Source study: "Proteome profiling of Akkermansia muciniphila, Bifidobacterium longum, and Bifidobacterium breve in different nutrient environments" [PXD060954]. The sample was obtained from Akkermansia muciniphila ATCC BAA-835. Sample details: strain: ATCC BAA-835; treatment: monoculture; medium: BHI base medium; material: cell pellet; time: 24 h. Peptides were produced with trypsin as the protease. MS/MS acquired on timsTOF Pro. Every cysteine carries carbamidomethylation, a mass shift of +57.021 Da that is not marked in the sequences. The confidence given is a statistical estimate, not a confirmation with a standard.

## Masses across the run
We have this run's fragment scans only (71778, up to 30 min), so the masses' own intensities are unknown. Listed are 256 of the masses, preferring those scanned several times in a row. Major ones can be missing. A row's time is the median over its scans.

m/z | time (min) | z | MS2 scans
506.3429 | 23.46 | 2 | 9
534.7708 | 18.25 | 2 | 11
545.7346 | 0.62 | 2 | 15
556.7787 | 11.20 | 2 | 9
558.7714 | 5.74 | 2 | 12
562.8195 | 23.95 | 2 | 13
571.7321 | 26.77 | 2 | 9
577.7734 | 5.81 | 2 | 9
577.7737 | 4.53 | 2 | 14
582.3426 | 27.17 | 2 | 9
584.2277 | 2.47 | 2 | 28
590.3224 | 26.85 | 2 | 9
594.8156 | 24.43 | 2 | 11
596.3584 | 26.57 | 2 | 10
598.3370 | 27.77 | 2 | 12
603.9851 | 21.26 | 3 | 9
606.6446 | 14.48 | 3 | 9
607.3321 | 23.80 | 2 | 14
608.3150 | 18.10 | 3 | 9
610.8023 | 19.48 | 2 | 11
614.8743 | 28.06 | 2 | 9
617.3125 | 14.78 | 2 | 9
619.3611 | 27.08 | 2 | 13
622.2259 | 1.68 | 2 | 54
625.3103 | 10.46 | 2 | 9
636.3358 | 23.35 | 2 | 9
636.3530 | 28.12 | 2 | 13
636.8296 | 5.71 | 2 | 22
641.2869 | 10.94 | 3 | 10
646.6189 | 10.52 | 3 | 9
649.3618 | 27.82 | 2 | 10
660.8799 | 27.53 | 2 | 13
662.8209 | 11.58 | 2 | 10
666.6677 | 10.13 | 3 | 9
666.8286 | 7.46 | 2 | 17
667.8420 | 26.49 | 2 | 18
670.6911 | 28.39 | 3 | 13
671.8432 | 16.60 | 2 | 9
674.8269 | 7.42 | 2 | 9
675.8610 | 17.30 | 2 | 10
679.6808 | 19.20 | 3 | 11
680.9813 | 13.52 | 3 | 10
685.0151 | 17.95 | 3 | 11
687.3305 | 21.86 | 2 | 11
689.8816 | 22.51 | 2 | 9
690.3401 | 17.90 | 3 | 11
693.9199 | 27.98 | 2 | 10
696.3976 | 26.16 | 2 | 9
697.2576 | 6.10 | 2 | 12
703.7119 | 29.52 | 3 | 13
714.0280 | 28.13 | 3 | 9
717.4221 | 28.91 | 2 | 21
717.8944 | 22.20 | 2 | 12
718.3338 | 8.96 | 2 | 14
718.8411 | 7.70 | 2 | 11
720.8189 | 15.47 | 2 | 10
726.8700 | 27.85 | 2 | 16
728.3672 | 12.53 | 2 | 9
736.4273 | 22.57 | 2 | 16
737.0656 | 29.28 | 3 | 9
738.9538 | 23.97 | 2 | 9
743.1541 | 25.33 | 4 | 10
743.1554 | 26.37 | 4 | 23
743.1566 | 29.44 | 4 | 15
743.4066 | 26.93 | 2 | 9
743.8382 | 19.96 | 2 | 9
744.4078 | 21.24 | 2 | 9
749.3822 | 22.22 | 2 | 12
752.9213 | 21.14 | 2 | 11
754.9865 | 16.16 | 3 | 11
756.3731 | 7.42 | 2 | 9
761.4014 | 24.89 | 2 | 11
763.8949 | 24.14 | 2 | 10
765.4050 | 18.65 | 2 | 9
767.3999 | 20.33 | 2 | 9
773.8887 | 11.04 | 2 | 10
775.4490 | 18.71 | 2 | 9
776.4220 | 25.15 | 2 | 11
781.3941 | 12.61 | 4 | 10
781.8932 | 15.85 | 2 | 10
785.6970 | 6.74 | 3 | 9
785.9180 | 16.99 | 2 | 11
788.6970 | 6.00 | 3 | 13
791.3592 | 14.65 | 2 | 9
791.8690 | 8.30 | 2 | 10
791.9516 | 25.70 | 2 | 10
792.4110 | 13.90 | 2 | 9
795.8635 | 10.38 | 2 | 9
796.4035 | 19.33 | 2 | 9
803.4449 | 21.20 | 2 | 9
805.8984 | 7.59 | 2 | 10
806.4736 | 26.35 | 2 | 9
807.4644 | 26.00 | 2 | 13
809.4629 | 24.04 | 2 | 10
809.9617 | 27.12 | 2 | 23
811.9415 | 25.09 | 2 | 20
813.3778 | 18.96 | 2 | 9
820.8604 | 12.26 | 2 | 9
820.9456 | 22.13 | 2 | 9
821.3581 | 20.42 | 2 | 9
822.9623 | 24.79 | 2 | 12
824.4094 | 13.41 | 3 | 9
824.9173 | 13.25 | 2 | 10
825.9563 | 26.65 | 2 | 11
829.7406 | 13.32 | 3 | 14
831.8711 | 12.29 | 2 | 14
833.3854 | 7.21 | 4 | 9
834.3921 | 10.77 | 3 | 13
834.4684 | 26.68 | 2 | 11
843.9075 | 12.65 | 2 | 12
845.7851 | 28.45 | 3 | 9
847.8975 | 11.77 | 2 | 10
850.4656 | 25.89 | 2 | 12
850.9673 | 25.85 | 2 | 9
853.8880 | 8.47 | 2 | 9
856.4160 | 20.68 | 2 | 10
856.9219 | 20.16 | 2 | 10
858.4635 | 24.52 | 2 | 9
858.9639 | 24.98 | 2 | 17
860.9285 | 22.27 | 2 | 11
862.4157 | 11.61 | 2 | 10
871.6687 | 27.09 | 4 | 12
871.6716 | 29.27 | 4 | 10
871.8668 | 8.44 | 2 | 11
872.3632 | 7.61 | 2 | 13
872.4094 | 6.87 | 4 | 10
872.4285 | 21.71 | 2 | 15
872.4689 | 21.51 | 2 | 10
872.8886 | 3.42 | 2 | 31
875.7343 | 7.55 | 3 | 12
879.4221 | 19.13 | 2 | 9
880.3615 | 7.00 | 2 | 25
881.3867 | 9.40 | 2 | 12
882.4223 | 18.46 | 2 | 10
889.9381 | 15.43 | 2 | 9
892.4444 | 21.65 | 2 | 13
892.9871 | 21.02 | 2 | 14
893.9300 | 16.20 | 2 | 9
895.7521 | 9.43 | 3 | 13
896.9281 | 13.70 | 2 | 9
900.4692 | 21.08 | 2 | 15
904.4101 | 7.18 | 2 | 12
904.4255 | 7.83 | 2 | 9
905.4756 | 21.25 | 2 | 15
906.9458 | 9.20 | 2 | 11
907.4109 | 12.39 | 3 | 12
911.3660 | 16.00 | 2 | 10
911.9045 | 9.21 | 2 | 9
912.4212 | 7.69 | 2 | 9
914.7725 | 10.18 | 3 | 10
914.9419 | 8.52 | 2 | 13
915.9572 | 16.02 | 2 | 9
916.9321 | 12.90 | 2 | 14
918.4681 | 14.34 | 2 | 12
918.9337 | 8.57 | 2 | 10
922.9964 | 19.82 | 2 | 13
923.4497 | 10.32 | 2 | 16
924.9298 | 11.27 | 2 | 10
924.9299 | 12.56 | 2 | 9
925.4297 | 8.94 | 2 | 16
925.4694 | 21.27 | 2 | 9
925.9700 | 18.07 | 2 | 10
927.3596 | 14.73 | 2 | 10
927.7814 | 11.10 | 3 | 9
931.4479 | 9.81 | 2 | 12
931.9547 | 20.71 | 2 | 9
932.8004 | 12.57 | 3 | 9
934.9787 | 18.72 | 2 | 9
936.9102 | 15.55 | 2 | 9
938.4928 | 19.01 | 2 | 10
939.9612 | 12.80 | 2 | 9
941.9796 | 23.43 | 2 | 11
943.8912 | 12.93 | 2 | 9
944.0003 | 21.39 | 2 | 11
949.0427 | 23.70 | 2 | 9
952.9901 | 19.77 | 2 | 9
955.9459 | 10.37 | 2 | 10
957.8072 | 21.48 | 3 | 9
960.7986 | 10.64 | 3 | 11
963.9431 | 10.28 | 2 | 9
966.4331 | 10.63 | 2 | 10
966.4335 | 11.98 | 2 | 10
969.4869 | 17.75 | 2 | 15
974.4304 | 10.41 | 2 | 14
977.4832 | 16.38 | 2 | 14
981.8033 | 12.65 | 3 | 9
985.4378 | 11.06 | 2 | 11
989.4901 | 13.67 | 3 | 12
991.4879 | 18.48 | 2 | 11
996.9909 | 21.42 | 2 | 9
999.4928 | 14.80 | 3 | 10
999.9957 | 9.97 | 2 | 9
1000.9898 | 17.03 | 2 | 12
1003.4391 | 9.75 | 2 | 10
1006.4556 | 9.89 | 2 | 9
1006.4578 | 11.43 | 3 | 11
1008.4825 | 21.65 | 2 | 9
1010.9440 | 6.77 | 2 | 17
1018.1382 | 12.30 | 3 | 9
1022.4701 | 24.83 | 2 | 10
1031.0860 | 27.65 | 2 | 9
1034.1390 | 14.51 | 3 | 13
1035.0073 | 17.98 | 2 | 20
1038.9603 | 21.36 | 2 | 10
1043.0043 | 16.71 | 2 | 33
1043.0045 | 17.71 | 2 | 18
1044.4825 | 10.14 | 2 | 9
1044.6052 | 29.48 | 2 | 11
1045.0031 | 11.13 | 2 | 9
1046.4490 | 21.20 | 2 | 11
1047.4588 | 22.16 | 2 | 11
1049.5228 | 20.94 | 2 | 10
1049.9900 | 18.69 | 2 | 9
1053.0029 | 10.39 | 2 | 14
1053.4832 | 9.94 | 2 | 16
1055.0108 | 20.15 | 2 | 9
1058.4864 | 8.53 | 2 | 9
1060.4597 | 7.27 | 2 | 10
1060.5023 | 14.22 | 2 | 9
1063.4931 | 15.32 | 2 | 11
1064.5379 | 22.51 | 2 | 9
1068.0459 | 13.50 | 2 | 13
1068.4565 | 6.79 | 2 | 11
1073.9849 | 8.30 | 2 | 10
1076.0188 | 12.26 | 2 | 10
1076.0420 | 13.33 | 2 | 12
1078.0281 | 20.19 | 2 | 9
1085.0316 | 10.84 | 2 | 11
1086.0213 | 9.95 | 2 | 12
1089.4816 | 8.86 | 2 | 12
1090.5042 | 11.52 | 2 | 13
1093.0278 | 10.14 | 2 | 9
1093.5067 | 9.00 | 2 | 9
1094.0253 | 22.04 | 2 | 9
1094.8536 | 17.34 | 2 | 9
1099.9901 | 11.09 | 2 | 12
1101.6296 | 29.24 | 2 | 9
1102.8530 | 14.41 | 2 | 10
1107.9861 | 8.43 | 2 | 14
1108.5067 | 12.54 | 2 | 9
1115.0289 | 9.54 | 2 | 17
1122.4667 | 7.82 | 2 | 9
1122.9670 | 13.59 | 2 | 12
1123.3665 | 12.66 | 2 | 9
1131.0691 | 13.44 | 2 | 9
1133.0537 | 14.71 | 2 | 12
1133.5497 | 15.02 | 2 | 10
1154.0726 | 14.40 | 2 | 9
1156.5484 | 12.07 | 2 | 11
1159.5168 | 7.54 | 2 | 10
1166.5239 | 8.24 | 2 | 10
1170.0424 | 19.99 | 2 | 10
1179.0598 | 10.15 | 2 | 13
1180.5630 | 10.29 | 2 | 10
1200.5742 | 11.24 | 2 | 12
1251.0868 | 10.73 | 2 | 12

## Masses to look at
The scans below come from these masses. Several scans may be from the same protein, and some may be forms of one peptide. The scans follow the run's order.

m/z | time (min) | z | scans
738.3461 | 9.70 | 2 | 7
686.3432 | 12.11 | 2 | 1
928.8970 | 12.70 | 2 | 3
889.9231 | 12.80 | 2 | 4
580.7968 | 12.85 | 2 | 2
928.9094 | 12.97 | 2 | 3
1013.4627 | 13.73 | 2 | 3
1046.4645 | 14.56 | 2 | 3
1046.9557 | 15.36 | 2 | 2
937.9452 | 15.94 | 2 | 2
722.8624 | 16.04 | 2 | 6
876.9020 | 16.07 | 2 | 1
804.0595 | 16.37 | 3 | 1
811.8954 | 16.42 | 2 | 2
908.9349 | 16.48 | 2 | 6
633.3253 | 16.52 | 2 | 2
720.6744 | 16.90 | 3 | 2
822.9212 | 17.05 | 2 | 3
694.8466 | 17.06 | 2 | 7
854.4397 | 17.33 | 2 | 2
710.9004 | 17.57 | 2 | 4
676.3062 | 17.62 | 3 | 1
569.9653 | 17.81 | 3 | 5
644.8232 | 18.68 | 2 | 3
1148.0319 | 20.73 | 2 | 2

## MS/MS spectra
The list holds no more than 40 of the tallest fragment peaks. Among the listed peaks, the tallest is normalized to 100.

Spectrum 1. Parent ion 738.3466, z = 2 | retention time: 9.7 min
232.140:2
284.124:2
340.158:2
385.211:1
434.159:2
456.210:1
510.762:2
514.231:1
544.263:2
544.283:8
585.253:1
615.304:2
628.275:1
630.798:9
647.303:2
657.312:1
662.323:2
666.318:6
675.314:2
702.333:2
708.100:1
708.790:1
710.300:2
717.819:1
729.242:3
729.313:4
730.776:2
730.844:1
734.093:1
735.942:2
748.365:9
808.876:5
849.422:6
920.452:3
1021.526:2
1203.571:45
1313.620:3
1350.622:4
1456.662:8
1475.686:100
Peak labels: -
Candidates, best first: unknown

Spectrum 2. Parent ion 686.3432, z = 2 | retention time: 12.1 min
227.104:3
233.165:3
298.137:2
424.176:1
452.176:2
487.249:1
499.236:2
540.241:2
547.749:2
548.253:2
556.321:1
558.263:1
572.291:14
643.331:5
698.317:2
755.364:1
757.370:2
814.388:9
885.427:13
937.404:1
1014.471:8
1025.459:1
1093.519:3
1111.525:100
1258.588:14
Peak labels: 572.291 = y4+, 643.331 = y5+, 757.370 = y6+, 814.388 = y7+, 885.427 = y8+, 1014.471 = y9+, 1111.525 = y10+, 1258.588 = y11+, 487.249 = b4+, 1093.519 = y10-H2O+, 547.749 = y10-NH3++, 233.165 = a2+, 227.104 = internal PE, 298.137 = internal PEA, 540.241 = internal PEAGNA, 548.253 = y10-NH3++ 13C
Candidates, best first: {"IFPEAGNAPHYR": "almost certain, 99%"}
Protein: CBM6 domain-containing protein (Amuc_1437, B2UKY6)

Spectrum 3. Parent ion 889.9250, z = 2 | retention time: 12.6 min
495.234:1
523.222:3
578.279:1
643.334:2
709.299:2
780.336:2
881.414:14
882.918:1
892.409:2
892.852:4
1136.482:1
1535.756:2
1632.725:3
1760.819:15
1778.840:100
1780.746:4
Peak labels: 643.334 = y6+, 1535.756 = y14+, 523.222 = b5+, 709.299 = b6+, 780.336 = b7+, 1632.725 = b15+, 1778.840 = prec+
Candidates, best first: {"QDAAHWAEVQPDGQVK": "highly likely, 90%"}
Protein: CBM6 domain-containing protein (Amuc_1437, B2UKY6)

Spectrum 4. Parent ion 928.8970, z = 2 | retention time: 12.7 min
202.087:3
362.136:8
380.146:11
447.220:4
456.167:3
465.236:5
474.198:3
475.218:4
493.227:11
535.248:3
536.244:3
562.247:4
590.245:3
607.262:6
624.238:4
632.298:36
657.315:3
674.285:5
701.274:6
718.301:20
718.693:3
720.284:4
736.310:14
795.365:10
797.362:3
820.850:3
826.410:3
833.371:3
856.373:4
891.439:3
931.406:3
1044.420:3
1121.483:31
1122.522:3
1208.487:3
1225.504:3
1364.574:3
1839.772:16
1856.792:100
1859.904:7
Peak labels: 535.248 = y5+, 632.298 = y6+, 795.365 = y7+, 1121.483 = y10+, 1364.574 = y12+, 820.850 = y14++, 380.146 = b3+, 493.227 = b4+, 607.262 = b5+, 736.310 = b6+, 833.371 = b7+, 1225.504 = b10+, 674.285 = y12-NH3++, 362.136 = b3-H2O+, 475.218 = b4-H2O+, 590.245 = b5-NH3+, 718.301 = b6-H2O+, 1044.420 = b9-H2O+, 1208.487 = b10-NH3+, 465.236 = a4+, 1856.792 = prec+
Candidates, best first: {"ESYLNEPNDYPSADSR": "almost certain, 99%"}
Protein: CBM6 domain-containing protein (Amuc_1437, B2UKY6)

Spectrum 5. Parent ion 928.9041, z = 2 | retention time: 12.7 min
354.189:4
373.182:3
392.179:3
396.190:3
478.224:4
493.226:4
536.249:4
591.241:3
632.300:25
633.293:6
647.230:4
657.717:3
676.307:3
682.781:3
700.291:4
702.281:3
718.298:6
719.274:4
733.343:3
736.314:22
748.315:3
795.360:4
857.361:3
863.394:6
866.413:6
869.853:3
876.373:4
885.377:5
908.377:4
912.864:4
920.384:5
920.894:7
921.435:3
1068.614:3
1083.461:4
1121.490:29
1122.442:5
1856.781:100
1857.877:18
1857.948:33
The same precursor as scan 4 and at about the same time. Shared peaks include scan 4's b4+, b6+, y6+, y7+ and y10+.
Peak labels: 632.300 = y6+, 795.360 = y7+, 1121.490 = y10+, 682.781 = y12++, 493.226 = b4+, 736.314 = b6+, 718.298 = b6-H2O+, 920.384 = prec-NH3++, 1856.781 = prec+, 920.894 = prec-NH3++ 13C
Candidates, best first: {"ESYLNEPNDYPSADSR": "highly likely, 90%"}
Protein: CBM6 domain-containing protein (Amuc_1437, B2UKY6)

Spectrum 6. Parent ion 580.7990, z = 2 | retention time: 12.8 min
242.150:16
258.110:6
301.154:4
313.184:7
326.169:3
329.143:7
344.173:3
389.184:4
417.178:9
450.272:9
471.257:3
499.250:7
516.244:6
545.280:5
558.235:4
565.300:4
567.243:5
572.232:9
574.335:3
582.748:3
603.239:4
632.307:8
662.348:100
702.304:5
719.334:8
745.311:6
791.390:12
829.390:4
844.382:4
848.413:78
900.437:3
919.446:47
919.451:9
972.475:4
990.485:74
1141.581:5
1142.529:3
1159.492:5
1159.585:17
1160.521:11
Peak labels: 450.272 = y4+, 565.300 = y5+, 662.348 = y6+, 791.390 = y7+, 848.413 = y8+, 919.451 = y9+, 990.485 = y10+, 545.280 = y11++, 242.150 = b3+, 313.184 = b4+, 499.250 = b6+, 972.475 = y10-H2O+, 471.257 = a6+, 258.110 = internal AGE, 329.143 = internal AAGE, 417.178 = internal PDGF, 516.244 = internal PDGFV
Candidates, best first: {"AVAAGEPDGFVK": "almost certain, 99%"}
Protein: Dihydrolipoyl dehydrogenase (Amuc_1689, B2UM63)

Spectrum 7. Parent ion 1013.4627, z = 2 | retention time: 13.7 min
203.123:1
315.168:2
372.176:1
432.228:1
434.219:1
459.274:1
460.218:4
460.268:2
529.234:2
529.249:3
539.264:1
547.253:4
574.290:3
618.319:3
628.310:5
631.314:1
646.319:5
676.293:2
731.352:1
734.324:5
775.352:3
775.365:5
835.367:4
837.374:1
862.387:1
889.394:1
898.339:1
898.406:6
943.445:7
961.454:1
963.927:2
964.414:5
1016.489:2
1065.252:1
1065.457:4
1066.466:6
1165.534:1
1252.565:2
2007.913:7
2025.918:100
Peak labels: 459.274 = y4+, 574.290 = y5+, 734.324 = y6+, 835.367 = y7+, 964.414 = y8+, 1065.457 = y9+, 898.406 = y17++, 963.927 = y18++, 460.218 = b5+, 547.253 = b6+, 646.319 = b7+, 775.365 = b8+, 862.387 = b9+, 961.454 = b10+, 775.352 = y14-NH3++, 889.394 = y17-H2O++, 529.249 = b6-H2O+, 628.310 = b7-H2O+, 943.445 = b10-H2O+, 203.123 = a2+, 432.228 = a5+, 2025.918 = prec+
Candidates, best first: {"VMTGASVESVTETCDGQVR": "almost certain, 99%"}
Protein: Dihydrolipoyl dehydrogenase (Amuc_1689, B2UM63)

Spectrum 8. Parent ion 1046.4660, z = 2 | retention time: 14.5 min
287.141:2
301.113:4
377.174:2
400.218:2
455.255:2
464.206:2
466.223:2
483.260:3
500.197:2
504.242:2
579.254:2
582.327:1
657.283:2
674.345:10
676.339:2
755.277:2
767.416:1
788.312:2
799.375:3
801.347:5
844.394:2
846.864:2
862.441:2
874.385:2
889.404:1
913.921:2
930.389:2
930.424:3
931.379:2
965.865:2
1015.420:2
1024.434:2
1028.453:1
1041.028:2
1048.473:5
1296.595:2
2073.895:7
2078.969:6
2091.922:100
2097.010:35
Peak labels: 377.174 = y3+, 464.206 = y4+, 674.345 = y6+, 846.864 = y16++, 301.113 = b3+, 657.283 = b6+, 930.389 = b9+, 930.424 = y8-NH3+, 755.277 = b7-NH3+, 2091.922 = prec+
Candidates, best first: {"NGEVEQDTGTGGSWPISSDR": "highly likely, 90%"}
Protein: CBM6 domain-containing protein (Amuc_1437, B2UKY6)

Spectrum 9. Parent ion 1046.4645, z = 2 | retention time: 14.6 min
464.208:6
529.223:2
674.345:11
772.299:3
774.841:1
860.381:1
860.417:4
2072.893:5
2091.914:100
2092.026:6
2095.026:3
Peak labels: 464.208 = y4+, 674.345 = y6+, 860.417 = y7+, 529.223 = b5+, 772.299 = b7+, 2091.914 = prec+
Candidates, best first: {"NGEVEQDTGTGGSWPISSDR": "highly likely, 90%"}
Protein: CBM6 domain-containing protein (Amuc_1437, B2UKY6)

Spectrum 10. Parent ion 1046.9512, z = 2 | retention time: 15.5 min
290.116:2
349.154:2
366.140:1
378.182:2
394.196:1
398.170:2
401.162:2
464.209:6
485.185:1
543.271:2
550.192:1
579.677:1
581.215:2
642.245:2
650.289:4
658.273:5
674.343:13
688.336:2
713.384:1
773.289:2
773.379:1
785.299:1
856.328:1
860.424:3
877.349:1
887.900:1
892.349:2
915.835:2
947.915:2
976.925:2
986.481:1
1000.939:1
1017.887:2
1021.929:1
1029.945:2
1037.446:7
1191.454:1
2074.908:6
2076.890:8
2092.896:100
Against scan 9, the neutral mass is about 0.97 Da heavier. The peaks in common include scan 9's y4+, y6+ and y7+. Shifted by that mass: that scan's b7+ to 773.289.
Peak labels: 464.209 = y4+, 674.343 = y6+, 860.424 = y7+, 401.162 = b4+, 658.273 = b6+, 773.289 = b7+, 986.481 = y9-H2O+, 887.900 = y17-NH3++, 856.328 = b8-H2O+, 2092.896 = prec+
Candidates, best first: {"N[+0.9840]GEVEQDTGTGGSWPISSDR": "more likely than not, 80%"}
Protein: CBM6 domain-containing protein (Amuc_1437, B2UKY6), if the peptide is right

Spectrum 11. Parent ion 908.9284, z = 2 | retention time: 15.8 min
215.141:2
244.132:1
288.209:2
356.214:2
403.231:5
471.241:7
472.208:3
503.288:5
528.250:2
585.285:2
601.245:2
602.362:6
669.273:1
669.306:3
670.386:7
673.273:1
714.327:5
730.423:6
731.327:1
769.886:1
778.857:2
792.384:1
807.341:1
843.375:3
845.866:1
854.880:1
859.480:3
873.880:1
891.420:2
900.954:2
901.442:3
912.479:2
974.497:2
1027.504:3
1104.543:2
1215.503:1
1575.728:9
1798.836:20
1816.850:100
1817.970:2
Peak labels: 503.288 = y4+, 602.362 = y5+, 730.423 = y7+, 859.480 = y8+, 974.497 = y9+, 731.327 = y14++, 356.214 = b3+, 471.241 = b4+, 585.285 = b6+, 714.327 = b7+, 843.375 = b8+, 1215.503 = b12+, 778.857 = y15-H2O++, 215.141 = a2+, 1816.850 = prec+
Candidates, best first: {"LELDGGEEDEGAVNLTR": "almost certain, 99%"}
Protein: CBM6 domain-containing protein (Amuc_1437, B2UKY6)

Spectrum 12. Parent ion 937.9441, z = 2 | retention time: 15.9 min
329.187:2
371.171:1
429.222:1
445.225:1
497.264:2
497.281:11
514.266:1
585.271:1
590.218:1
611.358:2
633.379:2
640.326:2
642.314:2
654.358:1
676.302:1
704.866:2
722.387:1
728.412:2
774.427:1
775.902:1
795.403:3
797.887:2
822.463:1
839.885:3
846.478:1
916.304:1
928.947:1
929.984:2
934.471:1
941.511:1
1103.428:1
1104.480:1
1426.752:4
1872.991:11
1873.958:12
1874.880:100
Peak labels: 329.187 = y3+, 497.281 = y5+, 839.885 = y14++, 642.314 = b6+, 928.947 = prec-H2O++, 1874.880 = prec+
Candidates, best first: {"PVSQTEYCHYIPAPGR": "more likely than not, 65%"}
Protein: CBM6 domain-containing protein (Amuc_1437, B2UKY6), if the peptide is right

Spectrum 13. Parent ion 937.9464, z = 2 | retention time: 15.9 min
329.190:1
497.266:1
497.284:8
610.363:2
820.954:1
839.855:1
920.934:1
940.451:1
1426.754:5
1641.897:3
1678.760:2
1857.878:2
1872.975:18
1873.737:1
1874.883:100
Peak labels: 329.190 = y3+, 497.284 = y5+, 610.363 = y6+, 1678.760 = y14+, 1874.883 = prec+
Candidates, best first: {"PVSQTEYCHYIPAPGR": "highly likely, 90%"}
Protein: CBM6 domain-containing protein (Amuc_1437, B2UKY6)

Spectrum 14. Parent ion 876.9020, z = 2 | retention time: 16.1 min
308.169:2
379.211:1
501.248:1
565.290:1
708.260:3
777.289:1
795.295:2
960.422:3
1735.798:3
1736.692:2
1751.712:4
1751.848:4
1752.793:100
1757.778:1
Peak labels: 501.248 = y3+, 308.169 = b3+, 379.211 = b4+, 565.290 = b5+, 1752.793 = prec+
Candidates, best first: {"HGIAWESVEGADYYR": "highly likely, 90%"}
Protein: CBM6 domain-containing protein (Amuc_1437, B2UKY6)

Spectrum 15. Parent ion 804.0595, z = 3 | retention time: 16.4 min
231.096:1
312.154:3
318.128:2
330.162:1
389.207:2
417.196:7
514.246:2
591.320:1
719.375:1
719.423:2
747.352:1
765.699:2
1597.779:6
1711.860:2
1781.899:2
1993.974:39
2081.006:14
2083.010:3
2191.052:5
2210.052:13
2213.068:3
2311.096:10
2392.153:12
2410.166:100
Peak labels: 591.320 = y5+, 719.423 = y6+, 719.375 = y12++, 1597.779 = y13+, 1781.899 = y15+, 1993.974 = y17+, 2081.006 = y18+, 2210.052 = y19+, 2311.096 = y20+, 330.162 = b3+, 417.196 = b4+, 514.246 = b5+, 312.154 = b3-H2O+, 2410.166 = prec+, 231.096 = internal TE, 318.128 = internal TES
Candidates, best first: {"VTESPDALCYNVNIDKPGVYR": "almost certain, 99%"}
Protein: CBM6 domain-containing protein (Amuc_1437, B2UKY6)

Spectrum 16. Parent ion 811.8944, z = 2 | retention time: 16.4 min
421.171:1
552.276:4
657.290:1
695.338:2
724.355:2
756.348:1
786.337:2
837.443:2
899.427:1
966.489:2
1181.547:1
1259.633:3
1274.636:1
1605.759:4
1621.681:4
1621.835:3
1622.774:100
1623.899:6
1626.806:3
Peak labels: 724.355 = y6+, 837.443 = y7+, 966.489 = y8+, 552.276 = y9++, 1259.633 = y11+, 421.171 = b4+, 657.290 = b6+, 786.337 = b7+, 899.427 = b8+, 1622.774 = prec+
Candidates, best first: {"SFEGVHELSGLEYR": "highly likely, 90%"}
Protein: CBM6 domain-containing protein (Amuc_1437, B2UKY6)

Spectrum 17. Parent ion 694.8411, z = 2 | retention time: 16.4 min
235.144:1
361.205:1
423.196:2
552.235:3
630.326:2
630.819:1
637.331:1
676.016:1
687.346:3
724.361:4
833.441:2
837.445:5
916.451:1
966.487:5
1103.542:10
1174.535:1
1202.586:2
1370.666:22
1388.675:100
Compared with scan 16, the neutral mass is about 234.11 Da lighter. The peaks in common include scan 16's y6+, y7+ and y8+. Shifted by that mass: scan 16's b7+ to 552.235 (b5+ here).
Peak labels: 637.331 = y5+, 724.361 = y6+, 837.445 = y7+, 966.487 = y8+, 1103.542 = y9+, 630.326 = y11++, 423.196 = b4+, 552.235 = b5+, 1388.675 = prec+
Candidates, best first: {"EGVHELSGLEYR": "almost certain, 99%"}
Protein: CBM6 domain-containing protein (Amuc_1437, B2UKY6)

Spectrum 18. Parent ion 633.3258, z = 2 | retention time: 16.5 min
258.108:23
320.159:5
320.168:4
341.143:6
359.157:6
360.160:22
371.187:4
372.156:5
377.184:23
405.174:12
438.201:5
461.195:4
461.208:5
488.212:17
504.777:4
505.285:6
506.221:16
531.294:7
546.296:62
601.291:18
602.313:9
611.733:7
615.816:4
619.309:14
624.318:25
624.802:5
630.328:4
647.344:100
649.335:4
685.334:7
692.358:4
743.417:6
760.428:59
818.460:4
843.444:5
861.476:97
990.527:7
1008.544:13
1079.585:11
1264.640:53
Peak labels: 546.296 = y5+, 647.344 = y6+, 760.428 = y7+, 861.476 = y8+, 1008.544 = y9+, 504.777 = y9++, 1079.585 = y10+, 258.108 = b3+, 405.174 = b4+, 506.221 = b5+, 619.309 = b6+, 990.527 = y9-H2O+, 531.294 = y10-H2O++, 488.212 = b5-H2O+, 601.291 = b6-H2O+, 624.318 = prec-H2O++, 320.159 = internal AFT
Candidates, best first: {"GEAFTLTGNSLR": "almost certain, 99%"}
Protein: CBM6 domain-containing protein (Amuc_1437, B2UKY6)

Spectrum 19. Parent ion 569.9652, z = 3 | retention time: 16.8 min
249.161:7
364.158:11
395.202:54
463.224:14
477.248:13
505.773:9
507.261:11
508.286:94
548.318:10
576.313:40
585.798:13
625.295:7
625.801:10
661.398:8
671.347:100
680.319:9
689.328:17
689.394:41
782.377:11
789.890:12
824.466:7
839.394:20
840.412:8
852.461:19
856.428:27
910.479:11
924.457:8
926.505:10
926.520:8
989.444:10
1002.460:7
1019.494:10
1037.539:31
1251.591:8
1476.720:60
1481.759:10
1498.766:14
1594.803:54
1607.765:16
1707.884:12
Peak labels: 395.202 = y3+, 508.286 = y4+, 671.347 = y5+, 856.428 = y7+, 1019.494 = y8+, 1594.803 = y13+, 477.248 = b4+, 576.313 = b5+, 689.394 = b6+, 852.461 = b7+, 1037.539 = b9+, 782.377 = y6-NH3+, 839.394 = y7-NH3+, 1002.460 = y8-NH3+, 548.318 = a5+, 661.398 = a6+, 824.466 = a7+, 1707.884 = prec+, 364.158 = internal PEH
Candidates, best first: {"IPEHVLYGQYLYGR": "almost certain, 99%"}
Protein: CBM6 domain-containing protein (Amuc_1437, B2UKY6)

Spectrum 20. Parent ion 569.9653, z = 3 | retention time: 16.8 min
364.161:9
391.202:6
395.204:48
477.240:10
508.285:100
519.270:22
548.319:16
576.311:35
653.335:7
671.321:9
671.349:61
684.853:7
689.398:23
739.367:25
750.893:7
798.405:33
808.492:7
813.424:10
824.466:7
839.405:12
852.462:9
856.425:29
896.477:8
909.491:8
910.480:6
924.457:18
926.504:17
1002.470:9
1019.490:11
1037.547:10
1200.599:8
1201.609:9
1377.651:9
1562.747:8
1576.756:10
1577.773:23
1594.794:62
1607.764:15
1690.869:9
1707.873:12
The same precursor as scan 19 and at about the same time. Recurring here: scan 19's b7+, b9+, y3+, y4+, y5+, y7+, y8+ and y13+.
Peak labels: 395.204 = y3+, 508.285 = y4+, 671.349 = y5+, 856.425 = y7+, 1019.490 = y8+, 684.853 = y11++, 1594.794 = y13+, 477.240 = b4+, 576.311 = b5+, 689.398 = b6+, 852.462 = b7+, 909.491 = b8+, 1037.547 = b9+, 519.270 = b9++, 1200.599 = b10+, 839.405 = y7-NH3+, 1002.470 = y8-NH3+, 1577.773 = y13-NH3+, 548.319 = a5+, 824.466 = a7+, 1707.873 = prec+, 364.161 = internal PEH, 1201.609 = b10+ 13C
Candidates, best first: {"IPEHVLYGQYLYGR": "almost certain, 99%"}
Protein: CBM6 domain-containing protein (Amuc_1437, B2UKY6)

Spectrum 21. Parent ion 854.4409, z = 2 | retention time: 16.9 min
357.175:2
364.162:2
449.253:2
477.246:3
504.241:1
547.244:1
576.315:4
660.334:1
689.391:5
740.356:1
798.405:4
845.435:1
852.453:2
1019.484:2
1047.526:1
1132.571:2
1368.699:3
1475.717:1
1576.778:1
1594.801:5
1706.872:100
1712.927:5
The same neutral mass as scan 19, at another charge and at about the same time. Shared peaks include scan 19's b4+, b5+, b6+, b7+, y8+ and y13+.
Peak labels: 1019.484 = y8+, 1132.571 = y9+, 1368.699 = y11+, 1594.801 = y13+, 477.246 = b4+, 576.315 = b5+, 689.391 = b6+, 852.453 = b7+, 740.356 = y12-H2O++, 1576.778 = y13-H2O+, 845.435 = prec-H2O++
Candidates, best first: {"IPEHVLYGQYLYGR": "highly likely, 90%"}
Protein: CBM6 domain-containing protein (Amuc_1437, B2UKY6)
Probable co-eluting peptide: LQDFGVSSVQEIQEK (2+), giving 357.175 = b3+, 504.241 = b4+, 660.334 = b6+, 1047.526 = y9+

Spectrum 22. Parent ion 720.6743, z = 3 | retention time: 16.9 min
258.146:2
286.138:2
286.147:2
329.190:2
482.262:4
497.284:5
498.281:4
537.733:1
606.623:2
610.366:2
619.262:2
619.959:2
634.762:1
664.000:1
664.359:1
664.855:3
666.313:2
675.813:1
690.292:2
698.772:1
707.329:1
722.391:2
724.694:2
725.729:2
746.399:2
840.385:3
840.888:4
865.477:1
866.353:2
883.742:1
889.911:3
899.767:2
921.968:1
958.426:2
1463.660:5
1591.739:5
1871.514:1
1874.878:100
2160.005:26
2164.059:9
Compared with scan 13, this peptide measures about 285.12 Da heavier. Shared peaks include scan 13's y3+, y5+ and y6+.
Peak labels: 329.190 = y3+, 497.284 = y5+, 610.366 = y6+, 1463.660 = y12+, 1591.739 = y13+, 1874.878 = y16+, 286.138 = b3+, 482.262 = b5+, 258.146 = a3+, 2160.005 = prec+
Candidates, best first: {"N[+0.9840]GIPVSQTEYCHYIPAPGR": "more likely than not, 75%"}
Protein: CBM6 domain-containing protein (Amuc_1437, B2UKY6), if the peptide is right

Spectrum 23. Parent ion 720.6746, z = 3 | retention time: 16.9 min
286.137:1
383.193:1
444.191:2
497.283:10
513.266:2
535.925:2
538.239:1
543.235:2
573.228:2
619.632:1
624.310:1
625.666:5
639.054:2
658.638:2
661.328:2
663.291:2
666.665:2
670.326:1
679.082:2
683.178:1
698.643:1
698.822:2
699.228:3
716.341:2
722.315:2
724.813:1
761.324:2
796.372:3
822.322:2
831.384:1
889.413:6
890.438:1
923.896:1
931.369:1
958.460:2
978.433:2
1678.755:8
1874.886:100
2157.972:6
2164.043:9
Peak labels: 497.283 = y5+, 796.372 = y13++, 1678.755 = y14+, 889.413 = y15++, 1874.886 = y16+, 286.137 = b3+, 383.193 = b4+, 831.384 = y14-NH3++, 513.266 = internal PVSQT
Candidates, best first: {"N[+0.9840]GIPVSQTEYCHYIPAPGR": "more likely than not, 65%"}
Protein: CBM6 domain-containing protein (Amuc_1437, B2UKY6), if the peptide is right

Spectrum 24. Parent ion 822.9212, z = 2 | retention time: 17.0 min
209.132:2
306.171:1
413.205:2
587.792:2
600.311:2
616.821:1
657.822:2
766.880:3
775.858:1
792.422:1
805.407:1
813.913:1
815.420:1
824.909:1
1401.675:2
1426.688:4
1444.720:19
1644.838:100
Peak labels: 600.311 = y5+, 616.821 = y10++, 1444.720 = y12+, 413.205 = b4+, 1401.675 = b12+, 1426.688 = y12-H2O+, 813.913 = prec-H2O++, 1644.838 = prec+
Candidates, best first: {"LSPDSLEFRPCVPK": "highly likely, 90%"}
Protein: CBM6 domain-containing protein (Amuc_1437, B2UKY6)

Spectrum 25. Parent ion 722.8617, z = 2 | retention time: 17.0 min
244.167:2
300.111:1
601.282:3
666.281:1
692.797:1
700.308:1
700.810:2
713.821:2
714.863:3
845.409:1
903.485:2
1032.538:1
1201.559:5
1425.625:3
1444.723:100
Peak labels: 244.167 = y2+, 903.485 = y7+, 1032.538 = y8+, 845.409 = b7+, 1201.559 = b10+, 601.282 = b10++, 1444.723 = prec+
Candidates, best first: {"PDSLEFRPCVPK": "highly likely, 90%"}
Protein: CBM6 domain-containing protein (Amuc_1437, B2UKY6)

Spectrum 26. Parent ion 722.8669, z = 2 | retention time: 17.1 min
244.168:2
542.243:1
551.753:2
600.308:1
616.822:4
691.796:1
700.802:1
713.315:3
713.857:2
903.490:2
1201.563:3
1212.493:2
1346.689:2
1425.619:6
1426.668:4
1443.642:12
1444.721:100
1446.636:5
Same precursor as scan 25 and at about the same time. Recurring here: scan 25's b10+, y2+ and y7+.
Peak labels: 244.168 = y2+, 600.308 = y5+, 903.490 = y7+, 616.822 = y10++, 542.243 = b5+, 551.753 = b9++, 1201.563 = b10+, 713.857 = prec-H2O++, 1444.721 = prec+
Candidates, best first: {"PDSLEFRPCVPK": "highly likely, 90%"}
Protein: CBM6 domain-containing protein (Amuc_1437, B2UKY6)

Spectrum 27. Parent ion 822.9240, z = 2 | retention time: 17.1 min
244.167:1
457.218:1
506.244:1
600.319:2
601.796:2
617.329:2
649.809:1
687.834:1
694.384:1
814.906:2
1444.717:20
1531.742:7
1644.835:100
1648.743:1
Peak labels: 244.167 = y2+, 600.319 = y5+, 1444.717 = y12+, 1531.742 = y13+, 1644.835 = prec+
Candidates, best first: {"LSPDSLEFRPCVPK": "highly likely, 90%"}
Protein: CBM6 domain-containing protein (Amuc_1437, B2UKY6)

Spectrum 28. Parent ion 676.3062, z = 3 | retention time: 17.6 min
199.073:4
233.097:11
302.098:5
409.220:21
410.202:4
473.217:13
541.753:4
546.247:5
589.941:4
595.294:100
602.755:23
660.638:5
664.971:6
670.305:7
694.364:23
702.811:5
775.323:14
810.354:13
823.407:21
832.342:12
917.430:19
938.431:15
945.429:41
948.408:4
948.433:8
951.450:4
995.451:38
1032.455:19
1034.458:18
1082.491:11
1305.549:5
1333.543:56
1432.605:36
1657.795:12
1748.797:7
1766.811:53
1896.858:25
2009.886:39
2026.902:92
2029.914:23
Peak labels: 409.220 = y3+, 595.294 = y4+, 694.364 = y5+, 823.407 = y6+, 938.431 = y7+, 995.451 = y8+, 1082.491 = y9+, 541.753 = y9++, 1766.811 = y15+, 948.433 = y16++, 775.323 = b6+, 832.342 = b7+, 945.429 = b8+, 473.217 = b8++, 1032.455 = b9+, 602.755 = b11++, 1333.543 = b12+, 1432.605 = b13+, 1748.797 = y15-H2O+, 233.097 = a2+, 917.430 = a8+, 1305.549 = a12+, 670.305 = prec-H2O+++, 2026.902 = prec+, 302.098 = internal GDE
Candidates, best first: {"METRPCGLSGDEVWFSR": "almost certain, 99%"}
Protein: CBM6 domain-containing protein (Amuc_1437, B2UKY6)

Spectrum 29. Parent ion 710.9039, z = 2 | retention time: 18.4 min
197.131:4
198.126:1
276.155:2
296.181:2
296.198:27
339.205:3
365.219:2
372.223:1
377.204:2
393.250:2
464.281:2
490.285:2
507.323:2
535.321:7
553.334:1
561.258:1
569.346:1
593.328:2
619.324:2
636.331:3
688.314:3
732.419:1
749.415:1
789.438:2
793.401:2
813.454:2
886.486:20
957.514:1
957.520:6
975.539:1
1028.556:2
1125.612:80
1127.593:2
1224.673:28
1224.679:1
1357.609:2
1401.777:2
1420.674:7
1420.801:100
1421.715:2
Peak labels: 276.155 = y2+, 377.204 = y3+, 490.285 = y4+, 619.324 = y5+, 732.419 = y6+, 789.438 = y7+, 886.486 = y8+, 957.520 = y9+, 1028.556 = y10+, 1125.612 = y11+, 1224.679 = y12+, 197.131 = b2+, 296.198 = b3+, 393.250 = b4+, 464.281 = b5+, 535.321 = b6+, 1420.801 = prec+
Candidates, best first: {"PVVPAAPGLELTEK": "almost certain, 99%"}
Protein: Dihydrolipoyl dehydrogenase (Amuc_1689, B2UM63)

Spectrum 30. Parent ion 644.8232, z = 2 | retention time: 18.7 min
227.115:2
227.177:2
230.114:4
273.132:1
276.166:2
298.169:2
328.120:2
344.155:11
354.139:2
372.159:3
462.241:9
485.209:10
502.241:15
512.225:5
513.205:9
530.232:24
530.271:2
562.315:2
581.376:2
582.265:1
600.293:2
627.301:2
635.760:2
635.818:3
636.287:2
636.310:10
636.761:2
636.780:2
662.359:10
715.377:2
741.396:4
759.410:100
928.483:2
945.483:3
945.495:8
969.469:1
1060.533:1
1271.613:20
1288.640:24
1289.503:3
Peak labels: 276.166 = y2+, 462.241 = y3+, 662.359 = y5+, 759.410 = y6+, 945.495 = y7+, 530.271 = y8++, 230.114 = b3+, 344.155 = b4+, 530.232 = b5+, 741.396 = y6-H2O+, 512.225 = b5-H2O+, 513.205 = b5-NH3+, 502.241 = a5+, 635.818 = prec-H2O++, 636.310 = prec-NH3++, 1288.640 = prec+
Candidates, best first: {"TGANWPTVWTR": "almost certain, 99%"}
Protein: CBM6 domain-containing protein (Amuc_1437, B2UKY6)

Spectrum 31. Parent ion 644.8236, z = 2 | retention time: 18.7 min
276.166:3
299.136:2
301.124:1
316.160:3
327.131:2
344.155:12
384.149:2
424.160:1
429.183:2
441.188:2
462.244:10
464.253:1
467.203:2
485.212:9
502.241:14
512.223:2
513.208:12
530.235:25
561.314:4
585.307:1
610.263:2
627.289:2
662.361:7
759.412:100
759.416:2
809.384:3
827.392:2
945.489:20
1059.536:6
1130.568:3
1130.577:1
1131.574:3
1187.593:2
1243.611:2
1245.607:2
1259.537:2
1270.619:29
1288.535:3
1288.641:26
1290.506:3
Same precursor as scan 30 and at about the same time. The peaks in common include scan 30's b4+, b5+, y2+, y3+, y5+, y6+ and y7+.
Peak labels: 276.166 = y2+, 462.244 = y3+, 561.314 = y4+, 662.361 = y5+, 759.416 = y6+, 945.489 = y7+, 1059.536 = y8+, 1130.577 = y9+, 1187.593 = y10+, 344.155 = b4+, 530.235 = b5+, 627.289 = b6+, 327.131 = b4-NH3+, 512.223 = b5-H2O+, 513.208 = b5-NH3+, 610.263 = b6-NH3+, 316.160 = a4+, 502.241 = a5+, 1288.641 = prec+
Candidates, best first: {"TGANWPTVWTR": "almost certain, 99%"}
Protein: CBM6 domain-containing protein (Amuc_1437, B2UKY6)

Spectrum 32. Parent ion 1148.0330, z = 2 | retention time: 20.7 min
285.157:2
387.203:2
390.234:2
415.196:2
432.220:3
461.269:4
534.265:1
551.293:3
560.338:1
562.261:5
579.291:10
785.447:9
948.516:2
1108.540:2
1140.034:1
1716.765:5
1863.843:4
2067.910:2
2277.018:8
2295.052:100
Peak labels: 390.234 = y4+, 461.269 = y5+, 560.338 = y6+, 785.447 = y8+, 948.516 = y9+, 1108.540 = y10+, 1716.765 = y15+, 1863.843 = y16+, 2067.910 = y18+, 285.157 = b3+, 432.220 = b4+, 579.291 = b5+, 415.196 = b4-NH3+, 562.261 = b5-NH3+, 551.293 = a5+, 2295.052 = prec+
Candidates, best first: {"QVGFFPSCTYCYPQVASVGK": "almost certain, 99%"}
Protein: Dihydrolipoyl dehydrogenase (Amuc_1689, B2UM63)

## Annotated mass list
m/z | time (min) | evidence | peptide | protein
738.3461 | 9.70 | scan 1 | unknown | -
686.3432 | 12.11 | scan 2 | IFPEAGNAPHYR | CBM6 domain-containing protein (B2UKY6)
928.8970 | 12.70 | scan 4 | ESYLNEPNDYPSADSR | CBM6 domain-containing protein (B2UKY6)
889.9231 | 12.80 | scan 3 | QDAAHWAEVQPDGQVK | CBM6 domain-containing protein (B2UKY6)
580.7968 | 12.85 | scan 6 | AVAAGEPDGFVK | Dihydrolipoyl dehydrogenase (B2UM63)
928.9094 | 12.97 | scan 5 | ESYLNEPNDYPSADSR | CBM6 domain-containing protein (B2UKY6)
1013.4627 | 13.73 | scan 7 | VMTGASVESVTETCDGQVR | Dihydrolipoyl dehydrogenase (B2UM63)
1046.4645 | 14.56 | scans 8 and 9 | NGEVEQDTGTGGSWPISSDR | CBM6 domain-containing protein (B2UKY6)
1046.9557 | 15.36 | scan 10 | N[+0.9840]GEVEQDTGTGGSWPISSDR (uncertain) | CBM6 domain-containing protein (B2UKY6), if the peptide is right
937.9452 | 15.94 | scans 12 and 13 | PVSQTEYCHYIPAPGR | CBM6 domain-containing protein (B2UKY6)
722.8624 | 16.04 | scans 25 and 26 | PDSLEFRPCVPK | CBM6 domain-containing protein (B2UKY6)
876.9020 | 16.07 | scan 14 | HGIAWESVEGADYYR | CBM6 domain-containing protein (B2UKY6)
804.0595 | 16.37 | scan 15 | VTESPDALCYNVNIDKPGVYR | CBM6 domain-containing protein (B2UKY6)
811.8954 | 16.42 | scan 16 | SFEGVHELSGLEYR | CBM6 domain-containing protein (B2UKY6)
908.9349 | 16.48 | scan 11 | LELDGGEEDEGAVNLTR | CBM6 domain-containing protein (B2UKY6)
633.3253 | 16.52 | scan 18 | GEAFTLTGNSLR | CBM6 domain-containing protein (B2UKY6)
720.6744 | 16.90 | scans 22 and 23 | N[+0.9840]GIPVSQTEYCHYIPAPGR (uncertain) | CBM6 domain-containing protein (B2UKY6), if the peptide is right
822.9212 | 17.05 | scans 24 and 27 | LSPDSLEFRPCVPK | CBM6 domain-containing protein (B2UKY6)
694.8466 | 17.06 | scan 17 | EGVHELSGLEYR | CBM6 domain-containing protein (B2UKY6)
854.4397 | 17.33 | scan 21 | IPEHVLYGQYLYGR | CBM6 domain-containing protein (B2UKY6)
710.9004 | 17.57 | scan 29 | PVVPAAPGLELTEK | Dihydrolipoyl dehydrogenase (B2UM63)
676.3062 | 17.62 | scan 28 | METRPCGLSGDEVWFSR | CBM6 domain-containing protein (B2UKY6)
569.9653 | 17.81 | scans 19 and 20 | IPEHVLYGQYLYGR | CBM6 domain-containing protein (B2UKY6)
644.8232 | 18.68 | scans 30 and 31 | TGANWPTVWTR | CBM6 domain-containing protein (B2UKY6)
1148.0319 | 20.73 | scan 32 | QVGFFPSCTYCYPQVASVGK | Dihydrolipoyl dehydrogenase (B2UM63)

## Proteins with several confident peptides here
- Scans 2, 3, 4, 5, 8, 9, 11, 13, 14, 15, 16, 17, 18, 19, 20, 21, 24, 25, 26, 27, 28, 30 and 31: 16 peptides of CBM6 domain-containing protein (Amuc_1437, B2UKY6). These scans cover residues 10-37, 49-60, 89-99, 127-146, 266-279, 419-446, 487-503, 518-532, 539-554 and 570-623 of its 716 residues. Scans 10, 12, 22 and 23 may belong here too.
- Scans 6, 7, 29 and 32: 4 peptides of Dihydrolipoyl dehydrogenase (Amuc_1689, B2UM63). These scans cover residues 230-248, 274-287, 339-358 and 383-394 of its 462 residues.